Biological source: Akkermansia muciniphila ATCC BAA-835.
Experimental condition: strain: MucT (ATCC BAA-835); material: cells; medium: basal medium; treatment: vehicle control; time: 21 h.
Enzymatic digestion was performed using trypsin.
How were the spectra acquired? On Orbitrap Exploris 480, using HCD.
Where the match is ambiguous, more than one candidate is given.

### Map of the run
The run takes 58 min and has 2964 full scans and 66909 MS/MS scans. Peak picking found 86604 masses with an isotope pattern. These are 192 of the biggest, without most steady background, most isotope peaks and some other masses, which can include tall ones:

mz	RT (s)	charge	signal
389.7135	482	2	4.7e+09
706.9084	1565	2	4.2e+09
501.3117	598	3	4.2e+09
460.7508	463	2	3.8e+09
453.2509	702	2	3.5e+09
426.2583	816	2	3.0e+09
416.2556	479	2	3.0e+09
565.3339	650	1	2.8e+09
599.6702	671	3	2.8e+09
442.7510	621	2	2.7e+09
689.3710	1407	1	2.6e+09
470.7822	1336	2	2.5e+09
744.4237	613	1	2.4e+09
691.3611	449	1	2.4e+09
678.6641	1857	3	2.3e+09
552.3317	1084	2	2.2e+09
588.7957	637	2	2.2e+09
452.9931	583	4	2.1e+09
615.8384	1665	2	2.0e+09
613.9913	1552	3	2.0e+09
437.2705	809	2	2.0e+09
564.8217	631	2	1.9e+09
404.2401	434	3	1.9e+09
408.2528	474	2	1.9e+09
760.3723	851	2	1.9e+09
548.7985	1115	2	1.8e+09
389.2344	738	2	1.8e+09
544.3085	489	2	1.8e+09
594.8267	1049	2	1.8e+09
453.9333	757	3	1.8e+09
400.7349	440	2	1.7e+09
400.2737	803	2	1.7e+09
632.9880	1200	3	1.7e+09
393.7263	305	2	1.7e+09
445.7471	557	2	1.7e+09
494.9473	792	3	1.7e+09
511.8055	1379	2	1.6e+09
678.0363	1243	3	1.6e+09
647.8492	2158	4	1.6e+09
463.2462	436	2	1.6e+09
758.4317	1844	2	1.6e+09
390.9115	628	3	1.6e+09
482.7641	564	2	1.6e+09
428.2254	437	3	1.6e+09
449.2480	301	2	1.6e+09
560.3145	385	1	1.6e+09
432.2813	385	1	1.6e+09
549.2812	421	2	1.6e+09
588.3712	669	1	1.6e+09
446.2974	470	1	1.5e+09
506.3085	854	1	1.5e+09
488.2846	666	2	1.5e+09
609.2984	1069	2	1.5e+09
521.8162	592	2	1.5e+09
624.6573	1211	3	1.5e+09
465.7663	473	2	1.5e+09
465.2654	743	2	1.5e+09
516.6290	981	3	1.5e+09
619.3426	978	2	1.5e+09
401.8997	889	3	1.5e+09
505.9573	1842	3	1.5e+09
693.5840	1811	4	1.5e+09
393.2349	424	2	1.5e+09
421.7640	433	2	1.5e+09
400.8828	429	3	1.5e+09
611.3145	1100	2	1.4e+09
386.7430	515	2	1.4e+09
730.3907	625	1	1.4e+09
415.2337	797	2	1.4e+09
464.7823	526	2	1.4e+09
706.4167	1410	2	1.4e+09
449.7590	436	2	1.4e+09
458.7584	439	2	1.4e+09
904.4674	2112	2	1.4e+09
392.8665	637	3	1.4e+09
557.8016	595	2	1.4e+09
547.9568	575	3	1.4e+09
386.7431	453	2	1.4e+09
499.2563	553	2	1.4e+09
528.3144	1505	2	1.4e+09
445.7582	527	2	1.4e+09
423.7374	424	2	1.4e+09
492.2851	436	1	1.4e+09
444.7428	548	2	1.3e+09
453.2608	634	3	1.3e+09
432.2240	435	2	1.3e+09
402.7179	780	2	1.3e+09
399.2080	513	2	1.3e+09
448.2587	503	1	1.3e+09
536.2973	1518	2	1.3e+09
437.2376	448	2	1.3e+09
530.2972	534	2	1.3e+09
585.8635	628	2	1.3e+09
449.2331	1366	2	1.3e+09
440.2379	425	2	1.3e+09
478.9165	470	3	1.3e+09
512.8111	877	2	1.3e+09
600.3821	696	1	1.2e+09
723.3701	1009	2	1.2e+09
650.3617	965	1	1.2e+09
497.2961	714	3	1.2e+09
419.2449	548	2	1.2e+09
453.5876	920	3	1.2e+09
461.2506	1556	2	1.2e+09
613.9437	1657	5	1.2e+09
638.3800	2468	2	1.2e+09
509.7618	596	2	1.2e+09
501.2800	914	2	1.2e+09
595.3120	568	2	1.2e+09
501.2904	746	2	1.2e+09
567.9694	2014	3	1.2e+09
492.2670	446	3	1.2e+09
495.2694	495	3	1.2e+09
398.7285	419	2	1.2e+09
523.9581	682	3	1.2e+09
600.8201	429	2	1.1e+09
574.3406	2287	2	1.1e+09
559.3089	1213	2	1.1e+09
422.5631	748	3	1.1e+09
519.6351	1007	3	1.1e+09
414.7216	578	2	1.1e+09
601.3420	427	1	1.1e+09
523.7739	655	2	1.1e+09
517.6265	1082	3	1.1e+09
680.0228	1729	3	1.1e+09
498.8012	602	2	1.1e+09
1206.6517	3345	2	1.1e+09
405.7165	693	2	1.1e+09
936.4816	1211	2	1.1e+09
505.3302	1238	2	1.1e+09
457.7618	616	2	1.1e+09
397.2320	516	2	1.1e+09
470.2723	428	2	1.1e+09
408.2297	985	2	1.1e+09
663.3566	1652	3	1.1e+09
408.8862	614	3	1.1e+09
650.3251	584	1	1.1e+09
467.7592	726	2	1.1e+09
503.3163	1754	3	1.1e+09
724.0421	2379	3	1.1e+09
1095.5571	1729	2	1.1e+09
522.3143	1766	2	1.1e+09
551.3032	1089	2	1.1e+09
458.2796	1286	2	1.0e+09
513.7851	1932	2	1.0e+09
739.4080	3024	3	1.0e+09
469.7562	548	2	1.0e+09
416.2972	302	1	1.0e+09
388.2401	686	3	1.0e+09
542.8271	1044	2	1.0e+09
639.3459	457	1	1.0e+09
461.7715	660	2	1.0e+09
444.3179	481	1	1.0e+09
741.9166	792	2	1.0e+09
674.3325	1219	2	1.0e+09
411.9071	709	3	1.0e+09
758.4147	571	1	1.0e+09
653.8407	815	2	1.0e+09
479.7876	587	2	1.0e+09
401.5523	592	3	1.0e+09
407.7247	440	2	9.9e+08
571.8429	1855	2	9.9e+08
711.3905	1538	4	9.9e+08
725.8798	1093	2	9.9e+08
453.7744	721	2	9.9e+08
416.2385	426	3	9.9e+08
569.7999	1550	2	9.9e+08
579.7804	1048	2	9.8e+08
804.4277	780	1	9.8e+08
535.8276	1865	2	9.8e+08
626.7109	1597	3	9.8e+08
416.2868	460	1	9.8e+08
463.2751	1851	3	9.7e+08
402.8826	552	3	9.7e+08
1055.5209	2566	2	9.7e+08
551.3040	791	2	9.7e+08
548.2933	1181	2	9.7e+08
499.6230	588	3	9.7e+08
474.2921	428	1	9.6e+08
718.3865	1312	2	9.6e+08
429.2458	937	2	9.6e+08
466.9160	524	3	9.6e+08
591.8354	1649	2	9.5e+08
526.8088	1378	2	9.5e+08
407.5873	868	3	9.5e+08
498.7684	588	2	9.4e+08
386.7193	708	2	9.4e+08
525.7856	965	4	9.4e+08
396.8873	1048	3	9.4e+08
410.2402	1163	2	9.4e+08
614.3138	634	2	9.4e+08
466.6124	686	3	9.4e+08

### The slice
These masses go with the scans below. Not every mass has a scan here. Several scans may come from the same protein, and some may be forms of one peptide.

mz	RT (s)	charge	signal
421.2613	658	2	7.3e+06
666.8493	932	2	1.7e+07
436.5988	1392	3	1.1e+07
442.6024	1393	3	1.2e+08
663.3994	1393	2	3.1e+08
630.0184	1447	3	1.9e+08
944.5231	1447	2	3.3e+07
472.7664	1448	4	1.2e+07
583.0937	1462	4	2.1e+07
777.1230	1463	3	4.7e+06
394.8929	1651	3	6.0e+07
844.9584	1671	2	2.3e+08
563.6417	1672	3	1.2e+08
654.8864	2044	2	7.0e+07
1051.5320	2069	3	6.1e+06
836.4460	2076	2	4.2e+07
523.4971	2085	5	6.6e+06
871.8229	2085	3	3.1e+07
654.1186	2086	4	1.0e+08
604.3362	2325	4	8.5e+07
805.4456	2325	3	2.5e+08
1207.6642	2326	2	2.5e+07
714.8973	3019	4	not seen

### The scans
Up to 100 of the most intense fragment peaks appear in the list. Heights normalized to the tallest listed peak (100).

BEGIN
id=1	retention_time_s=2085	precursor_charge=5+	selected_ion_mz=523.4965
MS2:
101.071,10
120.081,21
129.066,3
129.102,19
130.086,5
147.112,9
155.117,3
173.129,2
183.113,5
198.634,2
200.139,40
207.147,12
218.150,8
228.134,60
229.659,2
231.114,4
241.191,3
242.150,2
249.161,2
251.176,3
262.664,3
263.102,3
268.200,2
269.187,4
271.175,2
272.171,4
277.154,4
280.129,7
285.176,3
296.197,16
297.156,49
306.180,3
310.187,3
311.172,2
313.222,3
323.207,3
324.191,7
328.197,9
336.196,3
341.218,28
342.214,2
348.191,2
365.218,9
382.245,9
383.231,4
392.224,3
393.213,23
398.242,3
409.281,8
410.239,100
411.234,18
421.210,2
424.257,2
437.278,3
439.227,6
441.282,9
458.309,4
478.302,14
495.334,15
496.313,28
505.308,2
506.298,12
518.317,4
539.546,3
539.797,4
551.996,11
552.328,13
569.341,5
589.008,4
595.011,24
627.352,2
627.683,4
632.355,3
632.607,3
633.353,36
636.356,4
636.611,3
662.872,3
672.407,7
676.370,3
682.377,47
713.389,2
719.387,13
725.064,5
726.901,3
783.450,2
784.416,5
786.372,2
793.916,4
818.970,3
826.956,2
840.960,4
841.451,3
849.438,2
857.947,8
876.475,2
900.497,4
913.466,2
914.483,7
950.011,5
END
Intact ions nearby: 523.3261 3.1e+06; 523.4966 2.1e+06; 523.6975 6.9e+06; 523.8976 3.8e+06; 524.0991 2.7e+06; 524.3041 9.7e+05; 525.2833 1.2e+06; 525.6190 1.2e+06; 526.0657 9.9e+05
Assigned peaks: 101.071 is immonium Q; 120.081 is immonium F; 129.102 is y1-H2O; 130.086 is y1-NH3; 147.112 is y1; 183.113 is b2-NH3; 200.139 is b2; 218.150 is y2; 285.176 is b5^2; 310.187 is b3-H2O; 311.172 is b3-NH3; 313.222 is y3-H2O; 328.197 is b3; 424.257 is b4-NH3; 441.282 is b4; 518.317 is y14^3; 551.996 is y15^3; 552.328 is y15^3 M+1; 569.341 is b5; 595.011 is y16^3; 633.353 is y17^3; 682.377 is y18^3; 725.064 is y19^3
First choice: AKQIQFDETARQALLRGVEQIAK - 90%
Source protein: Chaperonin GroEL (groEL, B2UKV8)

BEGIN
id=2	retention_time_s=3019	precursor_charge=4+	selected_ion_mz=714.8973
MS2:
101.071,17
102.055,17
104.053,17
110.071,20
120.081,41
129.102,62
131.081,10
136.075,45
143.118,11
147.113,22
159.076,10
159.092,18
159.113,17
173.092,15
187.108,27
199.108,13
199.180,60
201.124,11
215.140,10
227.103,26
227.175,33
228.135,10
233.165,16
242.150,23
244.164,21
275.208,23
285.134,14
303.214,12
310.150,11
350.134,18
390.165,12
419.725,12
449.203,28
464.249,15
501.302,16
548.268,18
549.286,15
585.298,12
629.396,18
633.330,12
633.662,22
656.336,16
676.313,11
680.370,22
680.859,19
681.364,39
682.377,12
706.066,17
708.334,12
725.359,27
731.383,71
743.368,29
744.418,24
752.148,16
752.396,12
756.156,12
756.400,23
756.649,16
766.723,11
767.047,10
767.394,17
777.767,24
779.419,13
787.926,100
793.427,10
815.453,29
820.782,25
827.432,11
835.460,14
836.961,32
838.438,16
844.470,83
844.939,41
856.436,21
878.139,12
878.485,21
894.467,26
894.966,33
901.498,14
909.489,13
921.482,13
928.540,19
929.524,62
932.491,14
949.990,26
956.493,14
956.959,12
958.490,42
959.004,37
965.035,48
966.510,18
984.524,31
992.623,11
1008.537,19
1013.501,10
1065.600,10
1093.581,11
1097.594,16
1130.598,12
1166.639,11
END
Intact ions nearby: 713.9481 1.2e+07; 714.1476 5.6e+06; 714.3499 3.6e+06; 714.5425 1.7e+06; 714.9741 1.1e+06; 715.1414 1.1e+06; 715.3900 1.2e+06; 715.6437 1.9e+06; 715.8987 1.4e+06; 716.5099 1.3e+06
Assigned peaks: 101.071 is immonium Q; 102.055 is immonium E; 129.102 is y1-H2O; 131.081 is a2; 143.118 is immonium K(ac); 147.113 is y1; 159.076 is b2; 242.150 is y4-H2O^2; 244.164 is a3; 275.208 is y2; 501.302 is y4; 585.298 is b6; 656.336 is b7; 725.359 is b8-H2O; 743.368 is b8; 767.394 is y13^2; 838.438 is b9-H2O; 1097.594 is b12
First choice: SALQNAASIAGLLLTTECVITDK(+42.01)PEKK - 90%
Source protein: a variant or close relative of Chaperonin GroEL (groEL, B2UKV8)

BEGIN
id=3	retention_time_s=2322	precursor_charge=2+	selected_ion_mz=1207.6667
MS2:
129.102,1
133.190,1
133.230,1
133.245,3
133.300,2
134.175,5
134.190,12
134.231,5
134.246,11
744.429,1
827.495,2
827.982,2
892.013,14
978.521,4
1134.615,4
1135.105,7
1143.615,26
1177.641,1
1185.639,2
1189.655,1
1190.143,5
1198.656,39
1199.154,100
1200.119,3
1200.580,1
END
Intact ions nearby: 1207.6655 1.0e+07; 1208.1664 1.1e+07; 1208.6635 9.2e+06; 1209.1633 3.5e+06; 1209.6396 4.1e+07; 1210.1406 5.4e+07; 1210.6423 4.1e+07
Assigned peaks: 129.102 is y1-H2O; 744.429 is y7; 827.495 is y15^2; 892.013 is y16^2; 978.521 is b17^2; 1134.615 is b20^2; 1198.656 is parent-H2O^2; 1199.154 is parent-NH3^2; 1200.580 is b10-NH3
First choice: QIQFDETARQALLRGVEQIAK - 90%
Source protein: Chaperonin GroEL (groEL, B2UKV8)

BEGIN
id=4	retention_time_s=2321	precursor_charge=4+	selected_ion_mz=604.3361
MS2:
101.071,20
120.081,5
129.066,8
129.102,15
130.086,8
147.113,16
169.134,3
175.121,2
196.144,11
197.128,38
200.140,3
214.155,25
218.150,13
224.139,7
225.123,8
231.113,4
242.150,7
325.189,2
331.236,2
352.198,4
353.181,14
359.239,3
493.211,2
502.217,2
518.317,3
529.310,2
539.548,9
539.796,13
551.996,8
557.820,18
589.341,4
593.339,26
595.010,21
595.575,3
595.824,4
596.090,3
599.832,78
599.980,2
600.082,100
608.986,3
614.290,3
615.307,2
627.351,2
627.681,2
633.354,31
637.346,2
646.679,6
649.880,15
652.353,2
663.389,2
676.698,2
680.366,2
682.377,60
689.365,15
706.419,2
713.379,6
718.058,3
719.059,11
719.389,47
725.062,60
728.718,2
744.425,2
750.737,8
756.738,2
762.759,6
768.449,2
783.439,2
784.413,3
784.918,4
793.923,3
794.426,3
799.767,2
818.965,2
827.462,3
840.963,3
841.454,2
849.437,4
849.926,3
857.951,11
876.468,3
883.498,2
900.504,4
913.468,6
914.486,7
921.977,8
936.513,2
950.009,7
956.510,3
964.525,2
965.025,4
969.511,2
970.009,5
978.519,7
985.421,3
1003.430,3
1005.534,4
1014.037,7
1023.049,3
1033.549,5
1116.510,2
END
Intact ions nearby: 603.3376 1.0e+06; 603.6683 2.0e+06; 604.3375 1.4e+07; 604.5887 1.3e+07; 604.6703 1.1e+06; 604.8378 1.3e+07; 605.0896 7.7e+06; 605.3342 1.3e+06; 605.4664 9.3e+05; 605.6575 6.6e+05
Against scan 1, the neutral mass is about 199.13 Da lighter. Recurring here: scan 1's y1, y2, y14^3, y15^3, y16^3, y17^3, y18^3 and y19^3. Moved by the same mass: that scan's b4 to 242.150 (b2 here).
Assigned peaks: 101.071 is a1; 120.081 is immonium F; 129.102 is y1-H2O; 130.086 is y1-NH3; 147.113 is y1; 200.140 is y2-H2O; 214.155 is a2; 218.150 is y2; 224.139 is b2-H2O; 225.123 is b2-NH3; 242.150 is b2; 331.236 is y3; 352.198 is b3-H2O; 353.181 is b3-NH3; 518.317 is y14^3; 551.996 is y15^3; 595.010 is y16^3; 599.832 is parent-H2O^4; 600.082 is parent-NH3^4; 614.290 is b5-H2O; 633.354 is y17^3; 682.377 is y18^3; 725.062 is y19^3; 744.425 is y7; 756.738 is b20^3; 762.759 is y20^3; 768.449 is y14-NH3^2; 883.498 is y8-NH3; 969.511 is b17-H2O^2; 970.009 is b17-NH3^2; 978.519 is b17^2; 1033.549 is b18-H2O^2
First choice: QIQFDETARQALLRGVEQIAK - 99%
Source protein: Chaperonin GroEL (groEL, B2UKV8)

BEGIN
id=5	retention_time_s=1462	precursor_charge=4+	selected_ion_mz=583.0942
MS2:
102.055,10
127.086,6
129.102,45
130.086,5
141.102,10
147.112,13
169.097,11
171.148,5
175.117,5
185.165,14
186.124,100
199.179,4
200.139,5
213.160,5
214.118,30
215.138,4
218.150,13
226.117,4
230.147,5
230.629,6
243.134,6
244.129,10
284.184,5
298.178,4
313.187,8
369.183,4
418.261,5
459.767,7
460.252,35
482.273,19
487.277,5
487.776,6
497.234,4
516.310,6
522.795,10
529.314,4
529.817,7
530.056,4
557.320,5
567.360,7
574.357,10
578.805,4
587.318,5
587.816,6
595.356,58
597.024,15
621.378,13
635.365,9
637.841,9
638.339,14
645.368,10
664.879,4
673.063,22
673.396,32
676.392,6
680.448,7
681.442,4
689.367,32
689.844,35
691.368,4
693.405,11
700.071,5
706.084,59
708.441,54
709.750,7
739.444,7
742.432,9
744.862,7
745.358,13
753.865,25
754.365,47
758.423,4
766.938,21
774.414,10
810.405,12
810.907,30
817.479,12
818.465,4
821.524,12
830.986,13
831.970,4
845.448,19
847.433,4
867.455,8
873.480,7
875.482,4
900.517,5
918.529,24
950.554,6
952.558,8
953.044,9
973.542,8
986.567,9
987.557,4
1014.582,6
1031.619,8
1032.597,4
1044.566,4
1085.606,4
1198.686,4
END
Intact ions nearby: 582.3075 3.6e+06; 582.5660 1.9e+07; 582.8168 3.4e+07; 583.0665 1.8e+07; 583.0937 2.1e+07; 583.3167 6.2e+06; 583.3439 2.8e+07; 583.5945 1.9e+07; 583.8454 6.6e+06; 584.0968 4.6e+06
Assigned peaks: 129.102 is y1-H2O; 130.086 is y1-NH3; 147.112 is y1; 186.124 is a2; 200.139 is y2-H2O; 214.118 is b2; 218.150 is y2; 298.178 is int SPL; 313.187 is b3; 459.767 is y9^2; 516.310 is y10^2; 529.817 is y20^4; 574.357 is y6; 597.024 is y17^3; 621.378 is y12^2; 635.365 is y18^3; 673.063 is y19^3; 673.396 is y19^3 M+1; 693.405 is y14^2; 706.084 is y20^3; 758.423 is y15-NH3^2; 766.938 is y15^2; 817.479 is y8; 830.986 is y16^2; 900.517 is y9-H2O; 918.529 is y9; 1014.582 is y10-NH3; 1031.619 is y10
First choice: NVVIDKKFGSPLITKDGVTVAK - 99%
Source protein: Chaperonin GroEL (groEL, B2UKV8)
Likely also present: PRDIIILECTEAKAEGKPTSR [z=4] - 175.117 is y1; 460.252 is y4; 482.273 is b4; 595.356 is b5; 645.368 is y6; 708.441 is b6; 774.414 is y7; 821.524 is b7; 845.448 is y8; 973.542 is y9

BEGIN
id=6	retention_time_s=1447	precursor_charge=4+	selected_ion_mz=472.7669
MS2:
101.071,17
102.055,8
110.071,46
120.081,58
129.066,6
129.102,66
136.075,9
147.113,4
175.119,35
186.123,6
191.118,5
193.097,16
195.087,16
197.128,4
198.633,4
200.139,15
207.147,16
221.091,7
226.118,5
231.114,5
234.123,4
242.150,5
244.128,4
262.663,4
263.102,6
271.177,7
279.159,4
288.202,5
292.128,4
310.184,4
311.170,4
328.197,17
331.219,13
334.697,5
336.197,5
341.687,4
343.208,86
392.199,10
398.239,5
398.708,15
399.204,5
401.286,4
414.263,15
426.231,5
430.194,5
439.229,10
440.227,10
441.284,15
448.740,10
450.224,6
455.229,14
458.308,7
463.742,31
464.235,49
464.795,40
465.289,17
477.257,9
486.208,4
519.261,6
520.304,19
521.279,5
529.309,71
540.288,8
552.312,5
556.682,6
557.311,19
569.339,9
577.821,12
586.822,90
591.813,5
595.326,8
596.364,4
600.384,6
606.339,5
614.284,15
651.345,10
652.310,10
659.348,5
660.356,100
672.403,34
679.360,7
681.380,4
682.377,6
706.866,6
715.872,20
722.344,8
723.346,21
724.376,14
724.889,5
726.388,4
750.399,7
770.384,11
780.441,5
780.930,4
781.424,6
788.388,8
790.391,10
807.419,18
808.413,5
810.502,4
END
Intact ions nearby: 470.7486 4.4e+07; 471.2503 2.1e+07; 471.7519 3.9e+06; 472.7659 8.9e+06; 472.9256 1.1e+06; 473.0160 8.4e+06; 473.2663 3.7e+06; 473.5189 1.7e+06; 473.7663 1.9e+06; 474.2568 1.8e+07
Relative to scan 1, the neutral mass is about 725.41 Da lighter. The peaks in common include that scan's b2, b3, b4 and b5.
Assigned peaks: 101.071 is immonium Q; 102.055 is immonium E; 120.081 is immonium F; 175.119 is y1; 200.139 is b2; 242.150 is int QI; 263.102 is int FD; 271.177 is y2-NH3; 288.202 is y2; 310.184 is b3-H2O; 311.170 is b3-NH3; 328.197 is b3; 401.286 is y3; 414.263 is y7^2; 441.284 is b4; 520.304 is y9-H2O^2; 529.309 is y9^2; 552.312 is b5-NH3; 569.339 is b5; 577.821 is y10-H2O^2; 586.822 is y10^2; 600.384 is y5; 606.339 is y15^3; 651.345 is y11-H2O^2; 660.356 is y11^2; 715.872 is y12-NH3^2; 780.930 is y13^2; 810.502 is y7-NH3
First choice: AKQIQFDETARQALLR - 99%
Source protein: Chaperonin GroEL (groEL, B2UKV8)

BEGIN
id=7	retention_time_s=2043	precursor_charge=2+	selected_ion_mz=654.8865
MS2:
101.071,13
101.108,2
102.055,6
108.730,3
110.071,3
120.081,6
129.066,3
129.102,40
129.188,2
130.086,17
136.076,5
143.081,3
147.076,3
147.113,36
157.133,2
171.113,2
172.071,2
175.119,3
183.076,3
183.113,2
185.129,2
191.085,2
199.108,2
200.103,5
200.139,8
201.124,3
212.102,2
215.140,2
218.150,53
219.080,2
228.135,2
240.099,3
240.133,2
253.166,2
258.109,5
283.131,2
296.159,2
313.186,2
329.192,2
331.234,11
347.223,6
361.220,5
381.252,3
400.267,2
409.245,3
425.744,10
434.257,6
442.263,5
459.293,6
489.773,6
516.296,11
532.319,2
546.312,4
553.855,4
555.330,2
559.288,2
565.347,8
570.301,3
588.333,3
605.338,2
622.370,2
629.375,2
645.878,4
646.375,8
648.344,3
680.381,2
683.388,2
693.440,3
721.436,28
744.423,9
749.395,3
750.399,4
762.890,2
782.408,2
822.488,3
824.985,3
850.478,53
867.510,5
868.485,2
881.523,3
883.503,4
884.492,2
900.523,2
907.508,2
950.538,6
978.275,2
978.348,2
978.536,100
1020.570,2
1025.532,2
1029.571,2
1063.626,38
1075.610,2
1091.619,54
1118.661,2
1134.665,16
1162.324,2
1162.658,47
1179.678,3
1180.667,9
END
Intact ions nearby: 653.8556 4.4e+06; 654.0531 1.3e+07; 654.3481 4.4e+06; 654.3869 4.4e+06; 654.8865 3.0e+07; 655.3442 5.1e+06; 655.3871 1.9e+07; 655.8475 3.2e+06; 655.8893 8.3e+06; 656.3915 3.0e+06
Compared with scan 4, this peptide measures about 1105.56 Da lighter. Shared peaks include scan 4's y1, y2, y3 and y7. Moved by the same mass, divided by the ion's charge: scan 4's b17^2 to 425.744 (b8^2 here).
Assigned peaks: 101.071 is immonium Q; 101.108 is immonium K; 102.055 is immonium E; 129.102 is y1-H2O; 130.086 is y1-NH3; 147.113 is y1; 157.133 is int AL-CO; 183.076 is b2; 185.129 is int AL; 200.139 is y2-H2O; 201.124 is y2-NH3; 218.150 is y2; 240.099 is int EQ-H2O; 258.109 is int EQ; 296.159 is b3; 313.186 is int QIA; 331.234 is y3; 361.220 is b7^2; 381.252 is a4; 409.245 is b4; 425.744 is b8^2; 442.263 is y4-NH3; 459.293 is y4; 489.773 is b9^2; 546.312 is b10^2; 565.347 is b5; 588.333 is y5; 605.338 is b6-NH3; 622.370 is b6; 645.878 is parent-H2O^2; 646.375 is parent-NH3^2; 693.440 is a7; 721.436 is b7; 744.423 is y7; 822.488 is a8; 850.478 is b8; 883.503 is y8-NH3; 900.523 is y8; 950.538 is a9; 978.536 is b9; 1063.626 is a10; 1091.619 is b10; 1134.665 is a11; 1162.658 is b11
First choice: (-17.03)-QALLRGVEQIAK - 99%
Source protein: Chaperonin GroEL (groEL, B2UKV8)

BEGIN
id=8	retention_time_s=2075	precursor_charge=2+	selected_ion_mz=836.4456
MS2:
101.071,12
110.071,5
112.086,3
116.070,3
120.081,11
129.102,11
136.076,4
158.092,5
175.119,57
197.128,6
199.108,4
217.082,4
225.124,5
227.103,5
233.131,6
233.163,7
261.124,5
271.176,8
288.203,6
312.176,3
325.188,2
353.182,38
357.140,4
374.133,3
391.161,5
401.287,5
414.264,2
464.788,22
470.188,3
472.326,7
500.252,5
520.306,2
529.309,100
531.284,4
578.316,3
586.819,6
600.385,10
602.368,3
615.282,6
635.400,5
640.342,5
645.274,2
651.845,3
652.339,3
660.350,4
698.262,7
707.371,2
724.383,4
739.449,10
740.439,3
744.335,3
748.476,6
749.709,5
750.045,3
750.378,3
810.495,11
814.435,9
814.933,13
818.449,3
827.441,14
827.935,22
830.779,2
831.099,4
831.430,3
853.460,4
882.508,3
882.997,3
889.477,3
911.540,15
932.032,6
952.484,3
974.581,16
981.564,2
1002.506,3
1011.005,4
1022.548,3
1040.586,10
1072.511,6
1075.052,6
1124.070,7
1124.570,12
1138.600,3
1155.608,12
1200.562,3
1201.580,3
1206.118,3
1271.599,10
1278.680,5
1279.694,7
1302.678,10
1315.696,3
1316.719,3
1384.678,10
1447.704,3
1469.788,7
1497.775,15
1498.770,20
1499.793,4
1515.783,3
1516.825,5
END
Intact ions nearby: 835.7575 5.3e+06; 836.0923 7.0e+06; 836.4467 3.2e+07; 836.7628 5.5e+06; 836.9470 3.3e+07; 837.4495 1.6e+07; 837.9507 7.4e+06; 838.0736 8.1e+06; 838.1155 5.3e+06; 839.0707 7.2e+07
Against scan 6, the neutral mass is about 216.16 Da lighter. Recurring here: scan 6's y1, y2, y3, y5, y7^2, y9^2, y10^2 and y11^2. Moved by the same mass: scan 6's b4 to 225.124 (b2 here), b5 to 353.182 (b3 here).
Assigned peaks: 101.071 is immonium Q; 112.086 is immonium R-NH3; 120.081 is immonium F; 158.092 is y1-NH3; 175.119 is y1; 197.128 is a2; 225.124 is b2; 271.176 is y2-NH3; 288.203 is y2; 325.188 is a3; 353.182 is b3; 391.161 is int QFD; 401.287 is y3; 414.264 is y7^2; 464.788 is y8^2; 472.326 is y4; 500.252 is b4; 520.306 is y9-H2O^2; 529.309 is y9^2; 578.316 is y10-NH3^2; 586.819 is y10^2; 600.385 is y5; 615.282 is b5; 651.845 is y11-NH3^2; 660.350 is y11^2; 724.383 is y12^2; 739.449 is y6-NH3; 744.335 is b6; 810.495 is y7-NH3; 827.441 is parent-H2O^2; 827.935 is parent-NH3^2; 911.540 is y8-NH3; 1040.586 is y9-NH3; 1072.511 is b9; 1155.608 is y10-NH3; 1200.562 is b10; 1271.599 is b11; 1302.678 is y11-NH3; 1384.678 is b12; 1497.775 is b13; 1498.770 is b13 M+1
First choice: (-17.03)-QIQFDETARQALLR - 99%
Source protein: Chaperonin GroEL (groEL, B2UKV8)

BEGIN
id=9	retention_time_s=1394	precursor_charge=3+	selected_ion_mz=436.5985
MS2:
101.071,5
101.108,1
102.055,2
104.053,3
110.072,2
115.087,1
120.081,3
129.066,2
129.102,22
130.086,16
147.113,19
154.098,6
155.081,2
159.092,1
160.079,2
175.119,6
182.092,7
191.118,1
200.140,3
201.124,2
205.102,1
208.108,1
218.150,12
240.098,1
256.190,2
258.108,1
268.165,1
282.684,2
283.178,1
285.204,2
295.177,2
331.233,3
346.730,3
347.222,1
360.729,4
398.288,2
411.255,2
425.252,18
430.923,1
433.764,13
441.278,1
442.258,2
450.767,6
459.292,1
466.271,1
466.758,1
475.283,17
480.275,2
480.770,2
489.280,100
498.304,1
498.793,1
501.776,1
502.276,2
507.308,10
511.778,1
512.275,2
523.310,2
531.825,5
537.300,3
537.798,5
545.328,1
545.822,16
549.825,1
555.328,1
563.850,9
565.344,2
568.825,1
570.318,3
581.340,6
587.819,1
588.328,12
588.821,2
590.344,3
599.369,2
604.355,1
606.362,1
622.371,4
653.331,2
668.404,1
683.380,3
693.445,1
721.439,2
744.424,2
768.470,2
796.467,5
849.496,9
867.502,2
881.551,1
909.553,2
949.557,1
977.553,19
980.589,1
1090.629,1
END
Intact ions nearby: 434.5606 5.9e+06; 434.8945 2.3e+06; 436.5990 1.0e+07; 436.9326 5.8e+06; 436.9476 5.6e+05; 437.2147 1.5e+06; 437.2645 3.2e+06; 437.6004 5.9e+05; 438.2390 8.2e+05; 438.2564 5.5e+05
Assigned peaks: none
First choice: unassigned

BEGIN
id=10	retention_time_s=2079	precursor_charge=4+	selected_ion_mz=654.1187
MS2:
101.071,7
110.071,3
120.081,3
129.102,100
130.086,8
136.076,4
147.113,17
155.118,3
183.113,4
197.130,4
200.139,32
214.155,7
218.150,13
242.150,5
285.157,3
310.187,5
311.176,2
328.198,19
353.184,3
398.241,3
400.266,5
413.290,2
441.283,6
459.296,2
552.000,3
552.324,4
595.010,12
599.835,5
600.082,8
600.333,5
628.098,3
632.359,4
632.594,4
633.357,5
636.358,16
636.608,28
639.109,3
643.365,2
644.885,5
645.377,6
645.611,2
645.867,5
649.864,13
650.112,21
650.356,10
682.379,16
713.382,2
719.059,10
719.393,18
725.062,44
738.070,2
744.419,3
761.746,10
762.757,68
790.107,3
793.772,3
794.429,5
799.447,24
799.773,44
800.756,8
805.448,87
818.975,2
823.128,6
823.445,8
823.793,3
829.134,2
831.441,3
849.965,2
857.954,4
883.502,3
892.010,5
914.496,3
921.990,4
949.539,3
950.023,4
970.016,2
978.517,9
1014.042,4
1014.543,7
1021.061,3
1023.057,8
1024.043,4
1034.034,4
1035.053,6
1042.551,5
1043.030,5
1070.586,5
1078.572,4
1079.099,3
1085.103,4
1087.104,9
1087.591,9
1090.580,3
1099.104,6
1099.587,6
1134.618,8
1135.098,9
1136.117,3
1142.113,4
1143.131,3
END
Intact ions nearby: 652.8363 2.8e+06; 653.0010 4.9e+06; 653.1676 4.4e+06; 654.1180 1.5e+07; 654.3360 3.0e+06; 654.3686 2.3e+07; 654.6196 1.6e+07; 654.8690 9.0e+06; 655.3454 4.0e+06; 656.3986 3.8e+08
Same neutral mass as scan 1, at another charge and at about the same time. Recurring here: scan 1's b4, y1, y2, y15^3, y16^3, y17^3, y18^3 and y19^3.
Assigned peaks: 101.071 is immonium Q; 120.081 is immonium F; 129.102 is y1-H2O; 130.086 is y1-NH3; 147.113 is y1; 183.113 is b2-NH3; 200.139 is b2; 214.155 is int QI-CO; 218.150 is y2; 242.150 is int QI; 310.187 is b3-H2O; 311.176 is b3-NH3; 328.198 is b3; 413.290 is a4; 441.283 is b4; 459.296 is y4; 552.000 is y15^3; 552.324 is b5-NH3; 595.010 is y16^3; 633.357 is y17^3; 636.358 is y22^4; 636.608 is y22^4 M+1; 649.864 is parent-NH3^4; 650.112 is parent-NH3^4 M+1; 682.379 is y18^3; 719.059 is b19^3; 719.393 is b19^3 M+1; 725.062 is y19^3; 744.419 is y7; 761.746 is b20^3; 762.757 is y20^3; 799.447 is b21^3; 805.448 is y21^3; 818.975 is y15-NH3^2; 823.128 is b22^3; 831.441 is b7; 883.502 is y8-NH3; 892.010 is y16^2; 949.539 is y17^2; 1014.042 is y18-H2O^2; 1014.543 is y18-NH3^2; 1023.057 is y18^2; 1078.572 is y19-NH3^2; 1087.104 is y19^2; 1134.618 is y20-H2O^2; 1135.098 is y20-NH3^2; 1142.113 is b20^2
First choice: AKQIQFDETARQALLRGVEQIAK - 99%
Source protein: Chaperonin GroEL (groEL, B2UKV8)

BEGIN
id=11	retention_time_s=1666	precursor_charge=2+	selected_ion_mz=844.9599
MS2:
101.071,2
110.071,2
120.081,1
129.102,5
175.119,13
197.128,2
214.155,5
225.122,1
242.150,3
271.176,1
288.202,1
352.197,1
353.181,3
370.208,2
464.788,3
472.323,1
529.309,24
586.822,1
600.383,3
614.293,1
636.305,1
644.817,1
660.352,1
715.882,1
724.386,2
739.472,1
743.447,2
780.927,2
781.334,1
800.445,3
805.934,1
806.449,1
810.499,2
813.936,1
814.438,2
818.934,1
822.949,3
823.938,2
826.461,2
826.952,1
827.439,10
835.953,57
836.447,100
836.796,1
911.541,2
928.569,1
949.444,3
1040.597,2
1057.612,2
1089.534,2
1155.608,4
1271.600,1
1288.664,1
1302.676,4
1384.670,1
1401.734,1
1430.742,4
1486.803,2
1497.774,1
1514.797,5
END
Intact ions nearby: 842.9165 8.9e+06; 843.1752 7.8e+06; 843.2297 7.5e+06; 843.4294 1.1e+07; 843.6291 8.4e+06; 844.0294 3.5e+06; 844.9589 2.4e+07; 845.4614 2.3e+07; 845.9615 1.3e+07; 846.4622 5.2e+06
Relative to scan 8, this peptide measures about 17.03 Da heavier. The peaks in common include scan 8's y2, y4, y5, y8^2, y9^2, y10^2, y11^2 and y12^2. Shifted by that mass: scan 8's b2 to 242.150, b3 to 370.208, b9 to 1089.534, b13 to 1514.797.
Assigned peaks: 101.071 is a1; 120.081 is immonium F; 175.119 is y1; 214.155 is a2; 225.122 is b2-NH3; 242.150 is b2; 271.176 is y2-NH3; 288.202 is y2; 352.197 is b3-H2O; 353.181 is b3-NH3; 370.208 is b3; 464.788 is y8^2; 472.323 is y4; 529.309 is y9^2; 586.822 is y10^2; 600.383 is y5; 614.293 is b5-H2O; 636.305 is b11-NH3^2; 644.817 is b11^2; 660.352 is y11^2; 724.386 is y12^2; 780.927 is y13^2; 810.499 is y7-NH3; 835.953 is parent-H2O^2; 836.447 is parent-NH3^2; 911.541 is y8-NH3; 928.569 is y8; 1057.612 is y9; 1089.534 is b9; 1155.608 is y10-NH3; 1271.600 is b11-NH3; 1302.676 is y11-NH3; 1430.742 is y12-NH3; 1486.803 is a13; 1497.774 is b13-NH3; 1514.797 is b13
First choice: QIQFDETARQALLR - 99%
Source protein: Chaperonin GroEL (groEL, B2UKV8)

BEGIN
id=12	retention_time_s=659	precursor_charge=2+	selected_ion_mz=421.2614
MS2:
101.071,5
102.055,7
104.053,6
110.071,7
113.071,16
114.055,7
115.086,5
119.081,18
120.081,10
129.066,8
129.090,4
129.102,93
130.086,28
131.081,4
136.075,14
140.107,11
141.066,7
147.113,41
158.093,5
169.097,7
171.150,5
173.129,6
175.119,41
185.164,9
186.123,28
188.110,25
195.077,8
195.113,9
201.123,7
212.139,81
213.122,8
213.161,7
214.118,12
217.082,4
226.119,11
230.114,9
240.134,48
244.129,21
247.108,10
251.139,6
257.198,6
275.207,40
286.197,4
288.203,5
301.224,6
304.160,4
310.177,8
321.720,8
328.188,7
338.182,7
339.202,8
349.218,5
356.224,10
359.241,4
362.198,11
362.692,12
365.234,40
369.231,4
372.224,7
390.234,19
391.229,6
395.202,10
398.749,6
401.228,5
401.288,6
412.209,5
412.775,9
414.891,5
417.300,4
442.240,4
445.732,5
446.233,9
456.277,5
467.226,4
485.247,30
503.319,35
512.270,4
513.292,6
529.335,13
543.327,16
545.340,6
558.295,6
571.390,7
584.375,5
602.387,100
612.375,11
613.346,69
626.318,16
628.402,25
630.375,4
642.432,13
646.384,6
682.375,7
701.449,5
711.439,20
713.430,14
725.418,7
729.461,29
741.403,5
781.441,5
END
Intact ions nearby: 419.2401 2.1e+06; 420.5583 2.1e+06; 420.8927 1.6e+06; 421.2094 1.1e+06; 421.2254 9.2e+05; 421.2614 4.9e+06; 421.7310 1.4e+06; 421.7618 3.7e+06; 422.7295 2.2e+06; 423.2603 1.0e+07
Assigned peaks: 113.071 is a1; 129.102 is y1-H2O; 130.086 is y1-NH3; 141.066 is b1; 147.113 is y1; 212.139 is a2; 240.134 is b2; 257.198 is y2-H2O; 275.207 is y2; 328.188 is int VID; 339.202 is b3; 372.224 is y3-H2O; 390.234 is y3; 456.277 is int VIDK; 503.319 is y4; 584.375 is y5-H2O; 602.387 is y5; 701.449 is y6
First choice: (+26.02)-NVVIDKK - 90%
Source protein: Chaperonin GroEL (groEL, B2UKV8)

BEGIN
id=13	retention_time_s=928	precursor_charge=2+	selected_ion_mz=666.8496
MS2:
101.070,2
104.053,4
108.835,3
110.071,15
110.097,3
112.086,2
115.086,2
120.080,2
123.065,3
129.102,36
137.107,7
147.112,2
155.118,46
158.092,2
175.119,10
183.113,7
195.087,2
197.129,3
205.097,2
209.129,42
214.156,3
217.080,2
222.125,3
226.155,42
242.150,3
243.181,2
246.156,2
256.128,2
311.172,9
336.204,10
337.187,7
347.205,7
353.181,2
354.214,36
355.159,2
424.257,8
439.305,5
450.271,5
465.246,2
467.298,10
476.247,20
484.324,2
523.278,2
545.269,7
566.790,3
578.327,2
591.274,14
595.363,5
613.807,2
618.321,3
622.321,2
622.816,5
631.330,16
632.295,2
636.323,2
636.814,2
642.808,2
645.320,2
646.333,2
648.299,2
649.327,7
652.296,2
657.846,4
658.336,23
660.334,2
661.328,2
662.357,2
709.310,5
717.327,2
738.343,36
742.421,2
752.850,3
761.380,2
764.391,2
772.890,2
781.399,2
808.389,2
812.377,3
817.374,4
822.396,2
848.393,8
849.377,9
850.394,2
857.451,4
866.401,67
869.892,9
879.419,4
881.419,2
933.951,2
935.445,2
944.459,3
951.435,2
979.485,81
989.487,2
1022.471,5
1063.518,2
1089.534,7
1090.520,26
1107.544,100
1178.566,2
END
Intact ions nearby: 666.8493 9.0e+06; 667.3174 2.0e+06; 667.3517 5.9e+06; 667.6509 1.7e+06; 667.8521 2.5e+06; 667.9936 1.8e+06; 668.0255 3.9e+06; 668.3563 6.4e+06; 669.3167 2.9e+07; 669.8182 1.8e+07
Assigned peaks: 101.070 is immonium Q; 112.086 is immonium R-NH3; 120.080 is immonium F; 158.092 is y1-NH3; 175.119 is y1; 209.129 is b2-NH3; 214.156 is int QI-CO; 226.155 is b2; 242.150 is int QI; 246.156 is y2; 336.204 is b3-H2O; 337.187 is b3-NH3; 347.205 is y3; 354.214 is b3; 439.305 is a4; 450.271 is b4-NH3; 467.298 is b4; 476.247 is y4; 545.269 is y9-H2O^2; 578.327 is b5-NH3; 591.274 is y5; 618.321 is y10^2; 657.846 is parent-H2O^2; 658.336 is parent-NH3^2; 738.343 is y6; 742.421 is b6; 848.393 is y7-H2O; 849.377 is y7-NH3; 857.451 is b7; 866.401 is y7; 979.485 is y8; 1089.534 is y9-H2O; 1090.520 is y9-NH3; 1107.544 is y9
First choice: (+26.02)-AKQIQFDETAR - 75%
Source protein: Chaperonin GroEL (groEL, B2UKV8), if the peptide is right

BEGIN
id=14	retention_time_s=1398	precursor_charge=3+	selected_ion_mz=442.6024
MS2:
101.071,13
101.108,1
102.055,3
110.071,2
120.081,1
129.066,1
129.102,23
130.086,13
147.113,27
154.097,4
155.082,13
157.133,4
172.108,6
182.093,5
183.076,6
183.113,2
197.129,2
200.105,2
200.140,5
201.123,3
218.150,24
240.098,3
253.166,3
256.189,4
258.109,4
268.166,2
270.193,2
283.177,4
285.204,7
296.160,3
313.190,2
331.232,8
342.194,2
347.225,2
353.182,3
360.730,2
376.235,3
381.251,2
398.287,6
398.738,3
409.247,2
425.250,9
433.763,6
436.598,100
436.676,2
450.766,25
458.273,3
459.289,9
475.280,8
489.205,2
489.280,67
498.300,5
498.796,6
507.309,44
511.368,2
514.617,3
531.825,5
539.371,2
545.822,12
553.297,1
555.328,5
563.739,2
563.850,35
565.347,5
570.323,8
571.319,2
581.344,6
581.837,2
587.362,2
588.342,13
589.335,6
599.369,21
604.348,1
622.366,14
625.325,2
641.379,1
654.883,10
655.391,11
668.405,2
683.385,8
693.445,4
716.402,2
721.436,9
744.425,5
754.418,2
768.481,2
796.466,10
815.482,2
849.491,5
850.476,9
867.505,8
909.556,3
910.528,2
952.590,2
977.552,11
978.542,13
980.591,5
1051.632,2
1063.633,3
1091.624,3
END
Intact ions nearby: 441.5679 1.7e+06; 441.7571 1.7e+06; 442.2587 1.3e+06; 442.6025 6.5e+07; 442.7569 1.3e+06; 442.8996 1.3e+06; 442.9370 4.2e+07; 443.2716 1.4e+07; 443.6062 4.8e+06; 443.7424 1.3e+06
Compared with scan 7, the neutral mass is about 17.03 Da heavier. Shared peaks include scan 7's y1, y2, y3, y4 and y7. Moved by the same mass: that scan's b2 to 200.105, b3 to 313.190, b8 to 867.505.
Assigned peaks: 101.071 is a1; 101.108 is immonium K; 102.055 is immonium E; 129.102 is y1-H2O; 130.086 is y1-NH3; 147.113 is y1; 172.108 is a2; 182.093 is b2-H2O; 183.076 is b2-NH3; 200.105 is b2; 200.140 is y2-H2O; 201.123 is y2-NH3; 218.150 is y2; 240.098 is int EQ-H2O; 258.109 is int EQ; 270.193 is int LR; 283.177 is b5-NH3^2; 296.160 is b3-NH3; 313.190 is b3; 331.232 is y3; 360.730 is b7-H2O^2; 376.235 is y10^3; 409.247 is b4-NH3; 425.250 is b8-H2O^2; 436.598 is parent-H2O^3; 450.766 is y8^2; 459.289 is y4; 489.280 is b9-H2O^2; 498.300 is y9-H2O^2; 498.796 is y9-NH3^2; 507.309 is y9^2; 545.822 is b10-H2O^2; 563.850 is y10^2; 565.347 is b5-NH3; 570.323 is y5-H2O; 581.344 is b11-H2O^2; 581.837 is b11-NH3^2; 599.369 is y11^2; 622.366 is b6-NH3; 721.436 is b7-NH3; 744.425 is y7; 849.491 is b8-H2O; 850.476 is b8-NH3; 867.505 is b8; 977.552 is b9-H2O; 978.542 is b9-NH3; 1091.624 is b10-NH3
First choice: QALLRGVEQIAK - 99%
Source protein: Chaperonin GroEL (groEL, B2UKV8)

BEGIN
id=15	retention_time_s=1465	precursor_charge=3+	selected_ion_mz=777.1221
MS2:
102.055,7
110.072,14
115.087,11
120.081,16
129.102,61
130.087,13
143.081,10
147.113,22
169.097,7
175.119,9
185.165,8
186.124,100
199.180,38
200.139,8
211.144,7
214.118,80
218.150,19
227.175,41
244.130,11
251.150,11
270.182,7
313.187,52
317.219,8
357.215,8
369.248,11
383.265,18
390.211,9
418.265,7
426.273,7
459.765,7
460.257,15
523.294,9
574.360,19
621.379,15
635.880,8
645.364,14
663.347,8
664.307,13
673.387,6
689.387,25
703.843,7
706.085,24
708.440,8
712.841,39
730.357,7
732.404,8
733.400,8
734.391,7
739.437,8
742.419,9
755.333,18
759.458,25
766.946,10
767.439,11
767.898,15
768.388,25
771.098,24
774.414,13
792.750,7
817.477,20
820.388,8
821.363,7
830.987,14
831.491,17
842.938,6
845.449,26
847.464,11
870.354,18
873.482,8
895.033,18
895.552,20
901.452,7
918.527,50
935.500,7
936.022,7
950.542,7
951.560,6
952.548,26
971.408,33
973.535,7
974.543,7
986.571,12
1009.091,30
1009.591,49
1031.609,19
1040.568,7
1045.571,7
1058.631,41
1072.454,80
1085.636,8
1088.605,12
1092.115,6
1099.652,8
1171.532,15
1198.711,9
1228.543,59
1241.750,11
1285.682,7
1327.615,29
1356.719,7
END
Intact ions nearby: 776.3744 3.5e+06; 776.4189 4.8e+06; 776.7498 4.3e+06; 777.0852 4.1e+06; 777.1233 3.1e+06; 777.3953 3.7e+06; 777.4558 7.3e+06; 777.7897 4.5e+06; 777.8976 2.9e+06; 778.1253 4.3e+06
Same neutral mass as scan 5, at another charge and at about the same time. The peaks in common include that scan's y8, y9, y9^2, y10, y12^2, y15^2, y16^2 and y20^3.
Assigned peaks: 120.081 is immonium F; 129.102 is y1-H2O; 130.087 is y1-NH3; 147.113 is y1; 186.124 is a2; 200.139 is y2-H2O; 214.118 is b2; 218.150 is y2; 313.187 is b3; 317.219 is y3; 357.215 is int IDK; 418.265 is y4; 426.273 is b4; 459.765 is y9^2; 523.294 is b5-H2O; 574.360 is y6; 621.379 is y12^2; 689.387 is y7; 706.085 is y20^3; 766.946 is y15^2; 817.477 is y8; 830.987 is y16^2; 831.491 is y16^2 M+1; 895.033 is y17^2; 918.527 is y9; 952.548 is y18^2; 1009.091 is y19^2; 1009.591 is y19^2 M+1; 1031.609 is y10; 1058.631 is y20^2; 1088.605 is b10; 1092.115 is b21^2; 1099.652 is y21-NH3^2; 1241.750 is y12
First choice: NVVIDKKFGSPLITKDGVTVAK - 99%
Source protein: Chaperonin GroEL (groEL, B2UKV8)

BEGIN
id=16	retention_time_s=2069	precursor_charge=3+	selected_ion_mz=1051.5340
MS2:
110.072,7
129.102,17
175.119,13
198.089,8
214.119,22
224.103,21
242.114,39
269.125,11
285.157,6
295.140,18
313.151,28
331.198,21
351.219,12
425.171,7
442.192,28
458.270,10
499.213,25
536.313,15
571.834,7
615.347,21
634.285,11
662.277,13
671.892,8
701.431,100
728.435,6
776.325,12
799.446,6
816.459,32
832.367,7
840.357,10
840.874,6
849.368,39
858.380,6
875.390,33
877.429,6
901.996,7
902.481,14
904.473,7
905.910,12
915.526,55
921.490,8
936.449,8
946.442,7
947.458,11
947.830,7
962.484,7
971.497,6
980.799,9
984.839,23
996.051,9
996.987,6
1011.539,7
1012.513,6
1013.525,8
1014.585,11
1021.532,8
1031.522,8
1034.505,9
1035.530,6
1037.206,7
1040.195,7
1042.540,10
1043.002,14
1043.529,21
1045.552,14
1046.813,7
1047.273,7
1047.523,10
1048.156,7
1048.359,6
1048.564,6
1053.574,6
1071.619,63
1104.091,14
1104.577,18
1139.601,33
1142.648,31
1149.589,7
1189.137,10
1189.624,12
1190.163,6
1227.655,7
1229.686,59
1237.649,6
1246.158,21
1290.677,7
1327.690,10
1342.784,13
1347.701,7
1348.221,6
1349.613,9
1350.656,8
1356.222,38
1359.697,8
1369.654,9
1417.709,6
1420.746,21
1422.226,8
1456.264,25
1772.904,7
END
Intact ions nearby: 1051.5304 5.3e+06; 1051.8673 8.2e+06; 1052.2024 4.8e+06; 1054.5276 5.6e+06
Assigned peaks: 175.119 is y1; 285.157 is int NVA; 295.140 is b6-NH3^2; 351.219 is y6^2; 458.270 is y8^2; 536.313 is y10^2; 571.834 is y11^2; 701.431 is y6; 816.459 is y7; 915.526 is y8; 996.987 is b18-H2O^2; 1014.585 is y9; 1045.552 is parent-H2O^3; 1071.619 is y10; 1142.648 is y11
First choice: KAADGYNVATDK(+42.01)YEDLLTAGVVDPTKVTR - 50%; else K(+42.01)AADGYNVATDKYEDLLTAGVVDPTKVTR - 40%
Source protein: a variant or close relative of Chaperonin GroEL (groEL, B2UKV8)

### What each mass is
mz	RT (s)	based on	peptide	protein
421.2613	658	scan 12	(+26.02)-NVVIDKK	groEL
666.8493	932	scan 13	(+26.02)-AKQIQFDETAR (uncertain)	groEL, if the peptide is right
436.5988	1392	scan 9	unlabelled	-
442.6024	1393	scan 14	QALLRGVEQIAK	groEL
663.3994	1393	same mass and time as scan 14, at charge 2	QALLRGVEQIAK	groEL
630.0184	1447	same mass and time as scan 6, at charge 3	AKQIQFDETARQALLR	groEL
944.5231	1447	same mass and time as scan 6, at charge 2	AKQIQFDETARQALLR	groEL
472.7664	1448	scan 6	AKQIQFDETARQALLR	groEL
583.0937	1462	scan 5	NVVIDKKFGSPLITKDGVTVAK	groEL
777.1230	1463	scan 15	NVVIDKKFGSPLITKDGVTVAK	groEL
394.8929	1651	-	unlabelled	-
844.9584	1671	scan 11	QIQFDETARQALLR	groEL
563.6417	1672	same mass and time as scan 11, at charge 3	QIQFDETARQALLR	groEL
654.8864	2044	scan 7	(-17.03)-QALLRGVEQIAK	groEL
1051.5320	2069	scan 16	KAADGYNVATDK(+42.01)YEDLLTAGVVDPTKVTR (site uncertain)	a variant or close relative of groEL
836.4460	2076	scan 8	(-17.03)-QIQFDETARQALLR	groEL
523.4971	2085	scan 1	AKQIQFDETARQALLRGVEQIAK	groEL
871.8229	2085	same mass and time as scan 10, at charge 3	AKQIQFDETARQALLRGVEQIAK	groEL
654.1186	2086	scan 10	AKQIQFDETARQALLRGVEQIAK	groEL
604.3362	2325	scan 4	QIQFDETARQALLRGVEQIAK	groEL
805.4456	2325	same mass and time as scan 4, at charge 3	QIQFDETARQALLRGVEQIAK	groEL
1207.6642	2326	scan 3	QIQFDETARQALLRGVEQIAK	groEL
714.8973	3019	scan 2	SALQNAASIAGLLLTTECVITDK(+42.01)PEKK	a variant or close relative of groEL

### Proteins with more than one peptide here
- Scans 1, 2, 3, 4, 5, 6, 7, 8, 10, 11, 12, 14, 15 and 16: 9 peptides of Chaperonin GroEL (groEL, B2UKV8) or of its close relatives. Scan 13 may belong here too.